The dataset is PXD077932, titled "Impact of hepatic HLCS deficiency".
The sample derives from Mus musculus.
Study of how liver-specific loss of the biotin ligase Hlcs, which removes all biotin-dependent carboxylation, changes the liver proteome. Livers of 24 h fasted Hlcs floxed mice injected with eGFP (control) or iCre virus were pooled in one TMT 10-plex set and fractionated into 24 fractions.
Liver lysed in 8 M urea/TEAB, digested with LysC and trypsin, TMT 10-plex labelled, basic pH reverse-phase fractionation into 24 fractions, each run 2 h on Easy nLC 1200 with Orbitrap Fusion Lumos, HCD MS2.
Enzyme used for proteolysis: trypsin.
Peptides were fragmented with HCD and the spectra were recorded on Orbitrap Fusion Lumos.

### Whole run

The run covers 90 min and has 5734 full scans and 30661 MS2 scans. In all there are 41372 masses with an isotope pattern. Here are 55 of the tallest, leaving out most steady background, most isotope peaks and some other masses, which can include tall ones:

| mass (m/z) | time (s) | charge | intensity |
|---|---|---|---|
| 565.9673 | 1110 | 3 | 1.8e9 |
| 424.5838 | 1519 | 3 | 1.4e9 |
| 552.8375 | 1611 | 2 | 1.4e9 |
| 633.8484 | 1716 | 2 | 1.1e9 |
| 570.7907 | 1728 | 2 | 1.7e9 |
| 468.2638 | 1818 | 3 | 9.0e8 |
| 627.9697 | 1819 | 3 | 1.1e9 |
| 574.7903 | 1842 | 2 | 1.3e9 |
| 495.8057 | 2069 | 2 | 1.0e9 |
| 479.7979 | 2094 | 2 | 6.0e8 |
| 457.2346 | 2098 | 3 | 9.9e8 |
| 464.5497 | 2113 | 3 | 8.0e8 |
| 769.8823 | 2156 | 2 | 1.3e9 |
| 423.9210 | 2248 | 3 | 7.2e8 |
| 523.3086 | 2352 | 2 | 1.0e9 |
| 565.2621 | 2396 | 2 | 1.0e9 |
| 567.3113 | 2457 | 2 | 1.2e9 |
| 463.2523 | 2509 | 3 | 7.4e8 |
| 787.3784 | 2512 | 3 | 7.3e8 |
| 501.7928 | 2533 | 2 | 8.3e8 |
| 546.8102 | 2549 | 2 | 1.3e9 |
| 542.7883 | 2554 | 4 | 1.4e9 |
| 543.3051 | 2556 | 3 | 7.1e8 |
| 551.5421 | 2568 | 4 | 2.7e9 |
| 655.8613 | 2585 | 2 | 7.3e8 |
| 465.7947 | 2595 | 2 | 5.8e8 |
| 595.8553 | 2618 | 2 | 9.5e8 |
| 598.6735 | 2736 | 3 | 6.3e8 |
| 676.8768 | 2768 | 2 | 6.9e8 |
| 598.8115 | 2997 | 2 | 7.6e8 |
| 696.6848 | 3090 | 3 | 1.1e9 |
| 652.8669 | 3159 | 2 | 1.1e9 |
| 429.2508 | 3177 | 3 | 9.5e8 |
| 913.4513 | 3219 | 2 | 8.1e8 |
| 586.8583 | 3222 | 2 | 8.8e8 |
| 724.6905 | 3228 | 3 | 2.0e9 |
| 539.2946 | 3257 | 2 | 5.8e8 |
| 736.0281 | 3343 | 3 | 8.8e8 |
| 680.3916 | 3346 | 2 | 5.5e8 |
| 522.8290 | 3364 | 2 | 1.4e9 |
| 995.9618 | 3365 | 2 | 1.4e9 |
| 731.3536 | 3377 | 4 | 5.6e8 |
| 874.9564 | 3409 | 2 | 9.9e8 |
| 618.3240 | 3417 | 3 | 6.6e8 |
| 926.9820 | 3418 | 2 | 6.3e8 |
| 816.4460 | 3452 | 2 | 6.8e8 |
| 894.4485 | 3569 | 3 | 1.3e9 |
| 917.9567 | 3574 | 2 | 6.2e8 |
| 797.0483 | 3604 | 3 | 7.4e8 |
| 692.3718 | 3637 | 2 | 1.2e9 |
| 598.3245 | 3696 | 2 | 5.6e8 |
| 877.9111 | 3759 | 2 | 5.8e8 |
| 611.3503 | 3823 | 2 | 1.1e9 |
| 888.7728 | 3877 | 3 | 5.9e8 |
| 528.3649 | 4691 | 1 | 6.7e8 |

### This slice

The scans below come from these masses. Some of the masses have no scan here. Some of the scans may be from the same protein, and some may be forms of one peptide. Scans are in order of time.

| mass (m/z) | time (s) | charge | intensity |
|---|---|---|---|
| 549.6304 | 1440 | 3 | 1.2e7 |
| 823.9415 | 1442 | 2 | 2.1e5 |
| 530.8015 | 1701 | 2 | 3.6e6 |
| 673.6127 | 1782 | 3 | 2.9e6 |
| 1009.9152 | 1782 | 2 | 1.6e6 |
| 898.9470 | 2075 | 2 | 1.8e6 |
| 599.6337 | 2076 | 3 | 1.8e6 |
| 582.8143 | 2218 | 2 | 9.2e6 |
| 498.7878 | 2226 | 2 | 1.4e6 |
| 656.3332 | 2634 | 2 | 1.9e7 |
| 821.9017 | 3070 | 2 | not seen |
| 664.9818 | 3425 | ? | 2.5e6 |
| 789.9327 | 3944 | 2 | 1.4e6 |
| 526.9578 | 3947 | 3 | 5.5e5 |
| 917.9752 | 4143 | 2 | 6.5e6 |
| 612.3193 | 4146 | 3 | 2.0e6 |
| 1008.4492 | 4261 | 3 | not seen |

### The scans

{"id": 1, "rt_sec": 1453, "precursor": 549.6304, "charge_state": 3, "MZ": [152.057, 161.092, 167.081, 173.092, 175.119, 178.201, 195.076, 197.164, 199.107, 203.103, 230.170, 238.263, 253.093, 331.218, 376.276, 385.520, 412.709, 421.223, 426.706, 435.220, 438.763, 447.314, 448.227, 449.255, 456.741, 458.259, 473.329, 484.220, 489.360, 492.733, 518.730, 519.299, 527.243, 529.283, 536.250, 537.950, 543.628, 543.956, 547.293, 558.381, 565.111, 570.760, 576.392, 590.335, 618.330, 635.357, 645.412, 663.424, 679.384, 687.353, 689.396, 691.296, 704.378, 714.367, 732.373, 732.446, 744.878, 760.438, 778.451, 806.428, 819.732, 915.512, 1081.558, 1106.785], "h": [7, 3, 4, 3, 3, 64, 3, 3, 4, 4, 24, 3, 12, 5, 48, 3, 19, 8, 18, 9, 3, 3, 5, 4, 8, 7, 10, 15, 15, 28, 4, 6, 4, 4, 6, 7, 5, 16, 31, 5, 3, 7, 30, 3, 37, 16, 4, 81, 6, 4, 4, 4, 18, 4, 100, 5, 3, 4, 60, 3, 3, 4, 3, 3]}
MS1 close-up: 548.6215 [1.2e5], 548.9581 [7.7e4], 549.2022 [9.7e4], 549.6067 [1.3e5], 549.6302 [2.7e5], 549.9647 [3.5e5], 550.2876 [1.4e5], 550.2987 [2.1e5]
What each peak is: 376.28 -> y1, 489.36 -> y2, 576.39 -> y3, 663.42 -> y4, 778.45 -> y5, 915.51 -> y6, 458.26 -> y6++, 331.22 -> b1, 547.29 -> b3, 618.33 -> b4, 732.37 -> b5, 435.22 -> b6++, 492.73 -> b7++, 536.25 -> b8++, 558.38 -> y3-H2O, 645.41 -> y4-H2O, 760.44 -> y5-H2O, 449.26 -> y6-H2O++, 529.28 -> b3-H2O, 714.37 -> b5-H2O, 426.71 -> b6-NH3++, 484.22 -> b7-NH3++, 527.24 -> b8-H2O++, 570.76 -> b9-H2O++, 519.30 -> a3, 590.34 -> a4, 704.38 -> a5, 543.63 -> prec-H2O+++, 543.96 -> prec-NH3+++, 253.09 -> int HD, 230.17 -> intact tag
Putative peptide: (tmt)-TSEANHDSSLK(tmt) (99%)

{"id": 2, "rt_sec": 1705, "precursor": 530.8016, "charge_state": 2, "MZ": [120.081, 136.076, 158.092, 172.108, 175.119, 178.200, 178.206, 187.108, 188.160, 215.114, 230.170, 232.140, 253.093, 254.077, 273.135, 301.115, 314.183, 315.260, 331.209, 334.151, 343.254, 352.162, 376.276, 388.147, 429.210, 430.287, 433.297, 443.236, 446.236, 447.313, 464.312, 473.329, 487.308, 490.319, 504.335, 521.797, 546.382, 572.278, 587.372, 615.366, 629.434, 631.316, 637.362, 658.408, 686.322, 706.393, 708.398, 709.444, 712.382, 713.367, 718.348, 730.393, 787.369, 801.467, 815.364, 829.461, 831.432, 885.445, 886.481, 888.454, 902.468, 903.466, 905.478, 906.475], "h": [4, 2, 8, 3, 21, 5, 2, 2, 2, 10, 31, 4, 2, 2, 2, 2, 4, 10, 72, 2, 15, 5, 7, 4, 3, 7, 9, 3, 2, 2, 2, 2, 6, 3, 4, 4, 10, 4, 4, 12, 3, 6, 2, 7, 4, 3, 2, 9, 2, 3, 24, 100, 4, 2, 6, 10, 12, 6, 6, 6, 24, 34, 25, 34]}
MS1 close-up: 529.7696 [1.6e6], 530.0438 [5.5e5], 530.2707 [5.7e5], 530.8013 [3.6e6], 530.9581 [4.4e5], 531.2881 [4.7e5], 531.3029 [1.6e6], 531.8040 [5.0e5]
What each peak is: 175.12 -> y1, 232.14 -> y2, 331.21 -> y3, 446.24 -> y4, 631.32 -> y6, 718.35 -> y7, 343.25 -> b1, 430.29 -> b2, 487.31 -> b3, 615.37 -> b4, 730.39 -> b5, 829.46 -> b6, 886.48 -> b7, 158.09 -> y1-NH3, 215.11 -> y2-NH3, 314.18 -> y3-NH3, 429.21 -> y4-NH3, 712.38 -> b5-H2O, 713.37 -> b5-NH3, 315.26 -> a1, 587.37 -> a4, 801.47 -> a6, 521.80 -> prec-H2O++, 301.12 -> int GQD, 388.15 -> int SGQD, 230.17 -> intact tag
Putative peptide: (tmt)-LSGQDVGR (99%)

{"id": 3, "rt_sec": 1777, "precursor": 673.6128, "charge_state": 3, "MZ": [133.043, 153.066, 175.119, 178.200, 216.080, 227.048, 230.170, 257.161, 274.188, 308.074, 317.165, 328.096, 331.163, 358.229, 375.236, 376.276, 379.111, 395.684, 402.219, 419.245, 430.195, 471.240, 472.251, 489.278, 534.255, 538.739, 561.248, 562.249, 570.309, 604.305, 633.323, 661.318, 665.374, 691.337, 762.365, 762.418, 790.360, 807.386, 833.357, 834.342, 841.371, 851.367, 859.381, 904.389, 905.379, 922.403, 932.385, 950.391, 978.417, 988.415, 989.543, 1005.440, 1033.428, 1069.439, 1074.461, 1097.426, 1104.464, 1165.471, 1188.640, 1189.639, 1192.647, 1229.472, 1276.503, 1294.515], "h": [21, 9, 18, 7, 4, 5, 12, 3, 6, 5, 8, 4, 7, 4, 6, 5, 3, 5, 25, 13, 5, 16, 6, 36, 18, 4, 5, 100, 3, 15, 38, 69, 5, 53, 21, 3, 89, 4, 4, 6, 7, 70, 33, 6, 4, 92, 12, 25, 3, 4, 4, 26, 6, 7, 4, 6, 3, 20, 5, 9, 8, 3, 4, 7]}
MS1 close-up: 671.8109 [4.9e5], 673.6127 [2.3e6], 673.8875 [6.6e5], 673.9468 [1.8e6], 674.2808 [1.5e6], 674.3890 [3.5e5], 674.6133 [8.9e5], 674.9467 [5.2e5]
What each peak is: 175.12 -> y1, 274.19 -> y2, 375.24 -> y3, 489.28 -> y4, 604.31 -> y5, 691.34 -> y6, 851.37 -> y7, 922.40 -> y8, 1069.44 -> y9, 1229.47 -> y10, 402.22 -> b2, 562.25 -> b3, 661.32 -> b4, 790.36 -> b5, 950.39 -> b6, 1097.43 -> b7, 257.16 -> y2-NH3, 472.25 -> y4-NH3, 833.36 -> y7-H2O, 834.34 -> y7-NH3, 904.39 -> y8-H2O, 905.38 -> y8-NH3, 1005.44 -> y9-CH4SO, 1165.47 -> y10-CH4SO, 1294.52 -> y11-CH4SO, 932.39 -> b6-H2O, 1033.43 -> b7-CH4SO, 1104.46 -> b8-CH4SO, 534.26 -> a3, 633.32 -> a4, 762.37 -> a5, 308.07 -> int C(cam)M(ox), 379.11 -> int C(cam)M(ox)A, 430.20 -> int DNTV, 133.04 -> imm C(cam), 230.17 -> intact tag
Putative peptide: (tmt)-GDC(cam)VEC(cam)M(ox)AC(cam)SDNTVR (99%)

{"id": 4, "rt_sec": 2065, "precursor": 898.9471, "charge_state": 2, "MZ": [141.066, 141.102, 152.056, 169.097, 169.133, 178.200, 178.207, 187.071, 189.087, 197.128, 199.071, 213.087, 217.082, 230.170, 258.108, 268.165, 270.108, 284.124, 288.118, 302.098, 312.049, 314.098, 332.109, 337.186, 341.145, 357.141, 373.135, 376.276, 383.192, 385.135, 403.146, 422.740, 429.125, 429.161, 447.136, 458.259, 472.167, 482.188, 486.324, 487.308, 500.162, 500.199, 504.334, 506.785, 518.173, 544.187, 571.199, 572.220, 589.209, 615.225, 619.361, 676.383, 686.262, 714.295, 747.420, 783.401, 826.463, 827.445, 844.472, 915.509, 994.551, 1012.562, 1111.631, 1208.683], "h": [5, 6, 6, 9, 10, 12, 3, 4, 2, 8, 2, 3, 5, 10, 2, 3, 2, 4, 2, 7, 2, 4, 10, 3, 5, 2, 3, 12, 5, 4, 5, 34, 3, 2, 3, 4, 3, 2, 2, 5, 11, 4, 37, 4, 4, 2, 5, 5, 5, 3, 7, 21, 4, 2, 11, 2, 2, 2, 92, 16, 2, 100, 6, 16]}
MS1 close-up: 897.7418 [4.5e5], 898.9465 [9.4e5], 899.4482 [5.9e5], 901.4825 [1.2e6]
What each peak is: 376.28 -> y1, 504.33 -> y2, 619.36 -> y3, 676.38 -> y4, 747.42 -> y5, 844.47 -> y6, 915.51 -> y7, 1012.56 -> y8, 506.79 -> y8++, 1111.63 -> y9, 1208.68 -> y10, 187.07 -> b2, 288.12 -> b3, 403.15 -> b4, 518.17 -> b5, 589.21 -> b6, 686.26 -> b7, 486.32 -> y2-H2O, 487.31 -> y2-NH3, 826.46 -> y6-H2O, 827.45 -> y6-NH3, 994.55 -> y8-H2O, 270.11 -> b3-H2O, 385.14 -> b4-H2O, 500.16 -> b5-H2O, 571.20 -> b6-H2O, 141.10 -> int AP-CO, 169.10 -> int AP, 169.13 -> int PV-CO, 189.09 -> int DT-CO, 197.13 -> int PV, 199.07 -> int DT-H2O, 217.08 -> int DT, 268.17 -> int APV, 284.12 -> int DAP, 302.10 -> int DDA, 314.10 -> int DTD-H2O, 332.11 -> int DTD, 337.19 -> int PAPA, 341.15 -> int PAGD, 383.19 -> int DAPV, 447.14 -> int DTDD, 230.17 -> intact tag
Putative peptide: ADTDDAPVPAPAGDQK(tmt) (99%)

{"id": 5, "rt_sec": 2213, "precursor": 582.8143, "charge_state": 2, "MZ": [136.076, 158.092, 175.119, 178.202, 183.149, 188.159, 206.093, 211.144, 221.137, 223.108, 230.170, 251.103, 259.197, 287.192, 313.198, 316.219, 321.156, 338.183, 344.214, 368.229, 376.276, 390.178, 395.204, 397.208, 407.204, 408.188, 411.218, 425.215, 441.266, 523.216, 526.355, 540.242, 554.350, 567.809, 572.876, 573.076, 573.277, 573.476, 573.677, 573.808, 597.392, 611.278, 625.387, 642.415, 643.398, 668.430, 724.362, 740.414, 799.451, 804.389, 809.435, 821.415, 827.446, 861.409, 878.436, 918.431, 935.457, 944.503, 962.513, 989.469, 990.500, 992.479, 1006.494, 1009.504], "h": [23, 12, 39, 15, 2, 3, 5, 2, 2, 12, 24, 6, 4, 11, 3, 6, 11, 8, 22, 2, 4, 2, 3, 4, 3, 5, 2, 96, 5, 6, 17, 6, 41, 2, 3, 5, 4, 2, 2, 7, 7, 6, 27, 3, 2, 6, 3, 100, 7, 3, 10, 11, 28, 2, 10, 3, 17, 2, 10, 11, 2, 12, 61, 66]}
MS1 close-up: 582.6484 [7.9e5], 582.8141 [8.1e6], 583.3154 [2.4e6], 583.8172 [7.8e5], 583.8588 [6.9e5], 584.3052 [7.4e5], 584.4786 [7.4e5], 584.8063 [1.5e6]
What each peak is: 175.12 -> y1, 338.18 -> y2, 425.22 -> y3, 540.24 -> y4, 611.28 -> y5, 724.36 -> y6, 821.42 -> y7, 878.44 -> y8, 287.19 -> b1, 344.21 -> b2, 441.27 -> b3, 554.35 -> b4, 625.39 -> b5, 740.41 -> b6, 827.45 -> b7, 158.09 -> y1-NH3, 321.16 -> y2-NH3, 407.20 -> y3-H2O, 408.19 -> y3-NH3, 523.22 -> y4-NH3, 804.39 -> y7-NH3, 861.41 -> y8-NH3, 809.44 -> b7-H2O, 259.20 -> a1, 316.22 -> a2, 526.36 -> a4, 597.39 -> a5, 799.45 -> a7, 573.81 -> prec-H2O++, 183.15 -> int PL-CO, 211.14 -> int PL, 223.11 -> int SY-CO, 251.10 -> int SY, 397.21 -> int PLAD, 136.08 -> imm Y, 230.17 -> intact tag
Putative peptide: (tmt)-GGPLADSYR (99%)

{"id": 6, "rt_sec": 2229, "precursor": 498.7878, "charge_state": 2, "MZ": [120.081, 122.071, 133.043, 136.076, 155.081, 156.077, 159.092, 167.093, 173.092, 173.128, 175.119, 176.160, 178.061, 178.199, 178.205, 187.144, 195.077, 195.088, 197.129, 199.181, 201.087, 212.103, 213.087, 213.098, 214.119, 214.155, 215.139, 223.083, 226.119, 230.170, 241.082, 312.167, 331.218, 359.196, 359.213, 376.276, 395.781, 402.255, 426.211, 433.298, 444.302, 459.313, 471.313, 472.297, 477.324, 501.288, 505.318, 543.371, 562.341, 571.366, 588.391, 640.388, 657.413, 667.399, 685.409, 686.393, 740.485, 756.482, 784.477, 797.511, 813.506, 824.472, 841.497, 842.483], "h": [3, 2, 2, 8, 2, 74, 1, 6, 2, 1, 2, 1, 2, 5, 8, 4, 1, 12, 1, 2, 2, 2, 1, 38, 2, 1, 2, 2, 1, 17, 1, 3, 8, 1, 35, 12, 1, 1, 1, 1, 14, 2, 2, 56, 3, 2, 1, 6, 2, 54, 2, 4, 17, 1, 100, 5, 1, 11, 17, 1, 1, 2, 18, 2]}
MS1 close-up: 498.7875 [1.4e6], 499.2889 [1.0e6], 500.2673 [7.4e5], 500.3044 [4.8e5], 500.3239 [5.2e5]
What each peak is: 156.08 -> y1, 213.10 -> y2, 312.17 -> y3, 426.21 -> y4, 359.21 -> b1, 472.30 -> b2, 571.37 -> b3, 685.41 -> b4, 784.48 -> b5, 841.50 -> b6, 195.09 -> y2-H2O, 667.40 -> b4-H2O, 824.47 -> b6-NH3, 331.22 -> a1, 444.30 -> a2, 543.37 -> a3, 657.41 -> a4, 756.48 -> a5, 813.51 -> a6, 214.12 -> int VN, 230.17 -> intact tag
Putative peptide: (tmt)-EIVNVGH (98%)

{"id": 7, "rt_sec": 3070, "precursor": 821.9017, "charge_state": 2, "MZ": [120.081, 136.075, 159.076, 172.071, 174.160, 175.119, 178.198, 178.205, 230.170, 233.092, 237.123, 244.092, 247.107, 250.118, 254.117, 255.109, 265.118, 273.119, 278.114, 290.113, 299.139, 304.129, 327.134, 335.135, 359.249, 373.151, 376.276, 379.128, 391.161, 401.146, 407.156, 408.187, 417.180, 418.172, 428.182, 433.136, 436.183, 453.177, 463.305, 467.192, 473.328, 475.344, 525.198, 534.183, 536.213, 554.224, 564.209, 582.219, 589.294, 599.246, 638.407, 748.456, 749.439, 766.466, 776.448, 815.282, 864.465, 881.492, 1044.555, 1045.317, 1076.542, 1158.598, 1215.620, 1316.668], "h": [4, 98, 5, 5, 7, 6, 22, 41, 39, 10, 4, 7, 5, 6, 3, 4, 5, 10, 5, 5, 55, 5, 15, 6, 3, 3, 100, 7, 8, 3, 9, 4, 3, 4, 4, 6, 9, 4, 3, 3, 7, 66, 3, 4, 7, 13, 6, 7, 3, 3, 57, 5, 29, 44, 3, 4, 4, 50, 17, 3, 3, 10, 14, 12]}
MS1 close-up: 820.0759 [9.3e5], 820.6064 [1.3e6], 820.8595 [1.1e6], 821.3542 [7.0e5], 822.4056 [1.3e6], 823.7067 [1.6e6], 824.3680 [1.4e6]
What each peak is: 376.28 -> y1, 475.34 -> y2, 638.41 -> y3, 766.47 -> y4, 881.49 -> y5, 1044.56 -> y6, 1158.60 -> y7, 1215.62 -> y8, 1316.67 -> y9, 327.13 -> b2, 428.18 -> b3, 599.25 -> b5, 359.25 -> y1-NH3, 748.46 -> y4-H2O, 749.44 -> y4-NH3, 864.47 -> y5-NH3, 467.19 -> b4-H2O, 582.22 -> b5-NH3, 299.14 -> a2, 159.08 -> int TG, 172.07 -> int GN, 237.12 -> int YT-CO, 244.09 -> int DQ, 247.11 -> int YT-H2O, 250.12 -> int NY-CO, 255.11 -> int TGN-H2O, 265.12 -> int YT, 273.12 -> int TGN, 278.11 -> int NY, 335.14 -> int GNY, 407.16 -> int YDQ, 436.18 -> int YTGN, 136.08 -> imm Y, 230.17 -> intact tag
Putative peptide: YYTGNYDQYVK(tmt) (99%)

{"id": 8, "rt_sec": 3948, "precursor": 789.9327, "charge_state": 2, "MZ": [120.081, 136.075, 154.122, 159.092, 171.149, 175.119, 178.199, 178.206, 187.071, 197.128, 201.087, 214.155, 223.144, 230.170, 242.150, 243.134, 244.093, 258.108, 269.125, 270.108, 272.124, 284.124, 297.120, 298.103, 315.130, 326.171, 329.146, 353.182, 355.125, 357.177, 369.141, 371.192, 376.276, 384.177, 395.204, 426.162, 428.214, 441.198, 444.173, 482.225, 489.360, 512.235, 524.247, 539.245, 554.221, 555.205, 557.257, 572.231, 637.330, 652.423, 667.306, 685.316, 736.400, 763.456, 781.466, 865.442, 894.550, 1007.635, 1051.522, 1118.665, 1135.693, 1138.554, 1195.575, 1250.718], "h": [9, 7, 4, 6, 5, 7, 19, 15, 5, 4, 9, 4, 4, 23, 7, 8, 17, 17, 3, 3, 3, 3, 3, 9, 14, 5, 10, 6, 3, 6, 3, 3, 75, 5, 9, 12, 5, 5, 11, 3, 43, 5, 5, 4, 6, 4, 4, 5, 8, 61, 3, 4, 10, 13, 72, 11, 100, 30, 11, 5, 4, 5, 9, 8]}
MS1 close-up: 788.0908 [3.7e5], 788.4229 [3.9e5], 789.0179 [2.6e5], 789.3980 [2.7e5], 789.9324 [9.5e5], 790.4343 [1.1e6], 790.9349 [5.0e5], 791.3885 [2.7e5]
What each peak is: 376.28 -> y1, 489.36 -> y2, 652.42 -> y3, 781.47 -> y4, 894.55 -> y5, 1007.64 -> y6, 1135.69 -> y7, 1250.72 -> y8, 258.11 -> b3, 329.15 -> b4, 444.17 -> b5, 572.23 -> b6, 685.32 -> b7, 763.46 -> y4-H2O, 1118.67 -> y7-NH3, 426.16 -> b5-H2O, 554.22 -> b6-H2O, 555.21 -> b6-NH3, 667.31 -> b7-H2O, 187.07 -> int AD, 201.09 -> int AE, 214.16 -> int QI-CO, 242.15 -> int QI, 243.13 -> int IE, 244.09 -> int DQ, 272.12 -> int AEA, 315.13 -> int ADQ, 357.18 -> int DQI, 428.21 -> int ADQI, 136.08 -> imm Y, 230.17 -> intact tag
Putative peptide: GAEADQIIEYLK(tmt) (99%)

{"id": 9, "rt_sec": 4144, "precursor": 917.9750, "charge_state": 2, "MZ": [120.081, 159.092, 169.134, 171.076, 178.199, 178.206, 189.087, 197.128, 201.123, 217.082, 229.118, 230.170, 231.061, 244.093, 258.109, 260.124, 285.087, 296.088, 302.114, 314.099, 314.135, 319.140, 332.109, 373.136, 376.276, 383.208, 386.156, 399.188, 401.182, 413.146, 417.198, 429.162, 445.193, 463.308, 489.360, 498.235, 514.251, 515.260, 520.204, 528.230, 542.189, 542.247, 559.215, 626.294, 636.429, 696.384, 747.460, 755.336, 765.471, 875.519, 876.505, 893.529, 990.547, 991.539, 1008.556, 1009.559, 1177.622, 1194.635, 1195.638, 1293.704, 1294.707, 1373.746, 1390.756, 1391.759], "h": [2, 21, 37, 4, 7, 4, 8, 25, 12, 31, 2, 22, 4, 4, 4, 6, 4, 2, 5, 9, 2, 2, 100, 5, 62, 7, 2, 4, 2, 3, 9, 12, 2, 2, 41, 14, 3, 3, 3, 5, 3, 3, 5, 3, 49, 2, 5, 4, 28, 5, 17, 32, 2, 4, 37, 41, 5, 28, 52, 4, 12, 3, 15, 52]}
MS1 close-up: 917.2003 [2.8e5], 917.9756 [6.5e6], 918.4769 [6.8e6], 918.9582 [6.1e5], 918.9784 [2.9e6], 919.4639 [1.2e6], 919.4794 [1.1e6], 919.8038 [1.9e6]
What each peak is: 376.28 -> y1, 489.36 -> y2, 636.43 -> y3, 765.47 -> y4, 893.53 -> y5, 1008.56 -> y6, 1194.64 -> y7, 1293.70 -> y8, 1390.76 -> y9, 217.08 -> b2, 332.11 -> b3, 445.19 -> b4, 542.25 -> b5, 747.46 -> y4-H2O, 875.52 -> y5-H2O, 876.51 -> y5-NH3, 990.55 -> y6-H2O, 991.54 -> y6-NH3, 314.10 -> b3-H2O, 189.09 -> a2, 417.20 -> a4, 514.25 -> a5, 169.13 -> int PV-CO, 197.13 -> int PV, 201.12 -> int DI-CO, 229.12 -> int DI, 231.06 -> int DD, 244.09 -> int DQ, 258.11 -> int QE, 302.11 -> int WD, 373.14 -> int DQE, 383.21 -> int PVW, 401.18 -> int VWD, 498.24 -> int PVWD, 520.20 -> int DQEF, 559.22 -> int WDQE, 626.29 -> int PVWDQ, 755.34 -> int PVWDQE, 120.08 -> imm F, 159.09 -> imm W, 230.17 -> intact tag, 1009.56 -> y6 iso1
Putative peptide: TDDIPVWDQEFLK(tmt) (99%)

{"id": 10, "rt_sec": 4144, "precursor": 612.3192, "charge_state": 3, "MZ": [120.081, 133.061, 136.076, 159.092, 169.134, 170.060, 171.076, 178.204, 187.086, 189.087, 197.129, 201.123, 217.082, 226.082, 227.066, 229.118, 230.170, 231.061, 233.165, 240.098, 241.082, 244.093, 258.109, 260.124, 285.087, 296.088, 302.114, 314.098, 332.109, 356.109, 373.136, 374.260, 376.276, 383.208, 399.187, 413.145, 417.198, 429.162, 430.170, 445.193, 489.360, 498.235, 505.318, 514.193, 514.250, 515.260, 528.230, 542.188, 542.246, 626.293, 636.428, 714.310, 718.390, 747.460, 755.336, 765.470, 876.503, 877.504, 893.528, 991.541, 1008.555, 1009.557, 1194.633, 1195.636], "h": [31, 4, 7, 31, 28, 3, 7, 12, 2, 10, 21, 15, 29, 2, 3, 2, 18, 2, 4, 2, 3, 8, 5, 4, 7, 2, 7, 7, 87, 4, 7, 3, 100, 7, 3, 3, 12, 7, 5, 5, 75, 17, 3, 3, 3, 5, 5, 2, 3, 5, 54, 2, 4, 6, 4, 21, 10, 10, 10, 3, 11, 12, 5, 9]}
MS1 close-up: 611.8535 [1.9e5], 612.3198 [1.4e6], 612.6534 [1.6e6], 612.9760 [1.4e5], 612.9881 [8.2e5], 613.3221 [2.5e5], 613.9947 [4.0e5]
The same neutral mass as scan 9, in a different charge state and at about the same time. The peaks in common include that scan's b5, y1, y2, y3, y4, y5, y6 and y7.
What each peak is: 376.28 -> y1, 489.36 -> y2, 636.43 -> y3, 765.47 -> y4, 893.53 -> y5, 1008.56 -> y6, 1194.63 -> y7, 217.08 -> b2, 332.11 -> b3, 445.19 -> b4, 542.25 -> b5, 747.46 -> y4-H2O, 876.50 -> y5-NH3, 314.10 -> b3-H2O, 189.09 -> a2, 417.20 -> a4, 514.25 -> a5, 169.13 -> int PV-CO, 197.13 -> int PV, 201.12 -> int DI-CO, 229.12 -> int DI, 231.06 -> int DD, 240.10 -> int QE-H2O, 244.09 -> int DQ, 258.11 -> int QE, 302.11 -> int WD, 373.14 -> int DQE, 383.21 -> int PVW, 430.17 -> int WDQ, 498.24 -> int PVWD, 626.29 -> int PVWDQ, 755.34 -> int PVWDQE, 120.08 -> imm F, 159.09 -> imm W, 230.17 -> intact tag, 877.50 -> y5-NH3 iso1, 1009.56 -> y6 iso1
Putative peptide: TDDIPVWDQEFLK(tmt) (99%)

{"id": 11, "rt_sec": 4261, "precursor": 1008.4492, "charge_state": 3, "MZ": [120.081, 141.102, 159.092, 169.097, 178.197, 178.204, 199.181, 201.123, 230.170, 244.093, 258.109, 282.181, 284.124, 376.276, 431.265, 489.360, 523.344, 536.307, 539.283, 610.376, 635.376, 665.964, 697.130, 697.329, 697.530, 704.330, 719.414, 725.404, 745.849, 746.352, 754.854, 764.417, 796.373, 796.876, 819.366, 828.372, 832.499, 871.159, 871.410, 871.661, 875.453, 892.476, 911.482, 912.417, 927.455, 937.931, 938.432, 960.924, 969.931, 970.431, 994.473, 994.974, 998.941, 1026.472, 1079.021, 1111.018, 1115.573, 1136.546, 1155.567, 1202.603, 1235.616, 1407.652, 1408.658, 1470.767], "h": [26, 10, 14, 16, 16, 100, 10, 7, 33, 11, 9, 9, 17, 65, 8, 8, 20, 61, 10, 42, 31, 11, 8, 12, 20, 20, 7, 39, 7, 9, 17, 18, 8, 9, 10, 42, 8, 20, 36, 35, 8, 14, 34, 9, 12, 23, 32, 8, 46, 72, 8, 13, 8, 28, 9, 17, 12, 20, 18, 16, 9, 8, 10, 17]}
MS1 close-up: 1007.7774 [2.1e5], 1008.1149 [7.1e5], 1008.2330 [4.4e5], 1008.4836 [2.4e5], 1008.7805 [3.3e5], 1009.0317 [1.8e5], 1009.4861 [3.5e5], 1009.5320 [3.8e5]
What each peak is: no assignments
Putative peptide: unassigned

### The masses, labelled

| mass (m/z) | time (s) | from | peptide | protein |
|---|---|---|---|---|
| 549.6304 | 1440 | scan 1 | (tmt)-TSEANHDSSLK(tmt) | Ca1 |
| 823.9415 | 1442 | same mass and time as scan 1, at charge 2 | (tmt)-TSEANHDSSLK(tmt) | Ca1 |
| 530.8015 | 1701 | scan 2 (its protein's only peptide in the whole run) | (tmt)-LSGQDVGR | Dhtkd1 (rests on one peptide) |
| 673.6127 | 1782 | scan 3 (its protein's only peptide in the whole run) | (tmt)-GDC(cam)VEC(cam)M(ox)AC(cam)SDNTVR | Mpi (rests on one peptide) |
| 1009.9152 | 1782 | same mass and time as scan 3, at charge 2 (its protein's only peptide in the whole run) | (tmt)-GDC(cam)VEC(cam)M(ox)AC(cam)SDNTVR | Mpi (rests on one peptide) |
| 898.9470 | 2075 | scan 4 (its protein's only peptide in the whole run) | ADTDDAPVPAPAGDQK(tmt) | Nucb1 (rests on one peptide) |
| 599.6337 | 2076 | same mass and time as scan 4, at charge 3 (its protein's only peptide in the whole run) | ADTDDAPVPAPAGDQK(tmt) | Nucb1 (rests on one peptide) |
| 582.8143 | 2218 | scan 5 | (tmt)-GGPLADSYR | Ca1 |
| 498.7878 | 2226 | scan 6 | (tmt)-EIVNVGH | Ca1 |
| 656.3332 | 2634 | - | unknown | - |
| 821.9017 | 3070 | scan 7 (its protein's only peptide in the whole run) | YYTGNYDQYVK(tmt) | Abcf2 (rests on one peptide) |
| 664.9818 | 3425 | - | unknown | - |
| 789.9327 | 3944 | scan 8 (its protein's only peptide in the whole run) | GAEADQIIEYLK(tmt) | Aimp1 (rests on one peptide) |
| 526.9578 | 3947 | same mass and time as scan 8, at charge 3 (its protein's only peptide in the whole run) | GAEADQIIEYLK(tmt) | Aimp1 (rests on one peptide) |
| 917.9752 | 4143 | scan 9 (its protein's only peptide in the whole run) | TDDIPVWDQEFLK(tmt) | Skp1 (rests on one peptide) |
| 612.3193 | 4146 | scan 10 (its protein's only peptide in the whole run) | TDDIPVWDQEFLK(tmt) | Skp1 (rests on one peptide) |
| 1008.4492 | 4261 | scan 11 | unknown | - |

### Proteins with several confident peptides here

- Scans 1, 5 and 6: 3 peptides of Carbonic anhydrase 1 (Ca1, P13634). These scans cover residues 36-46, 59-65 and 82-90 of its 261 residues.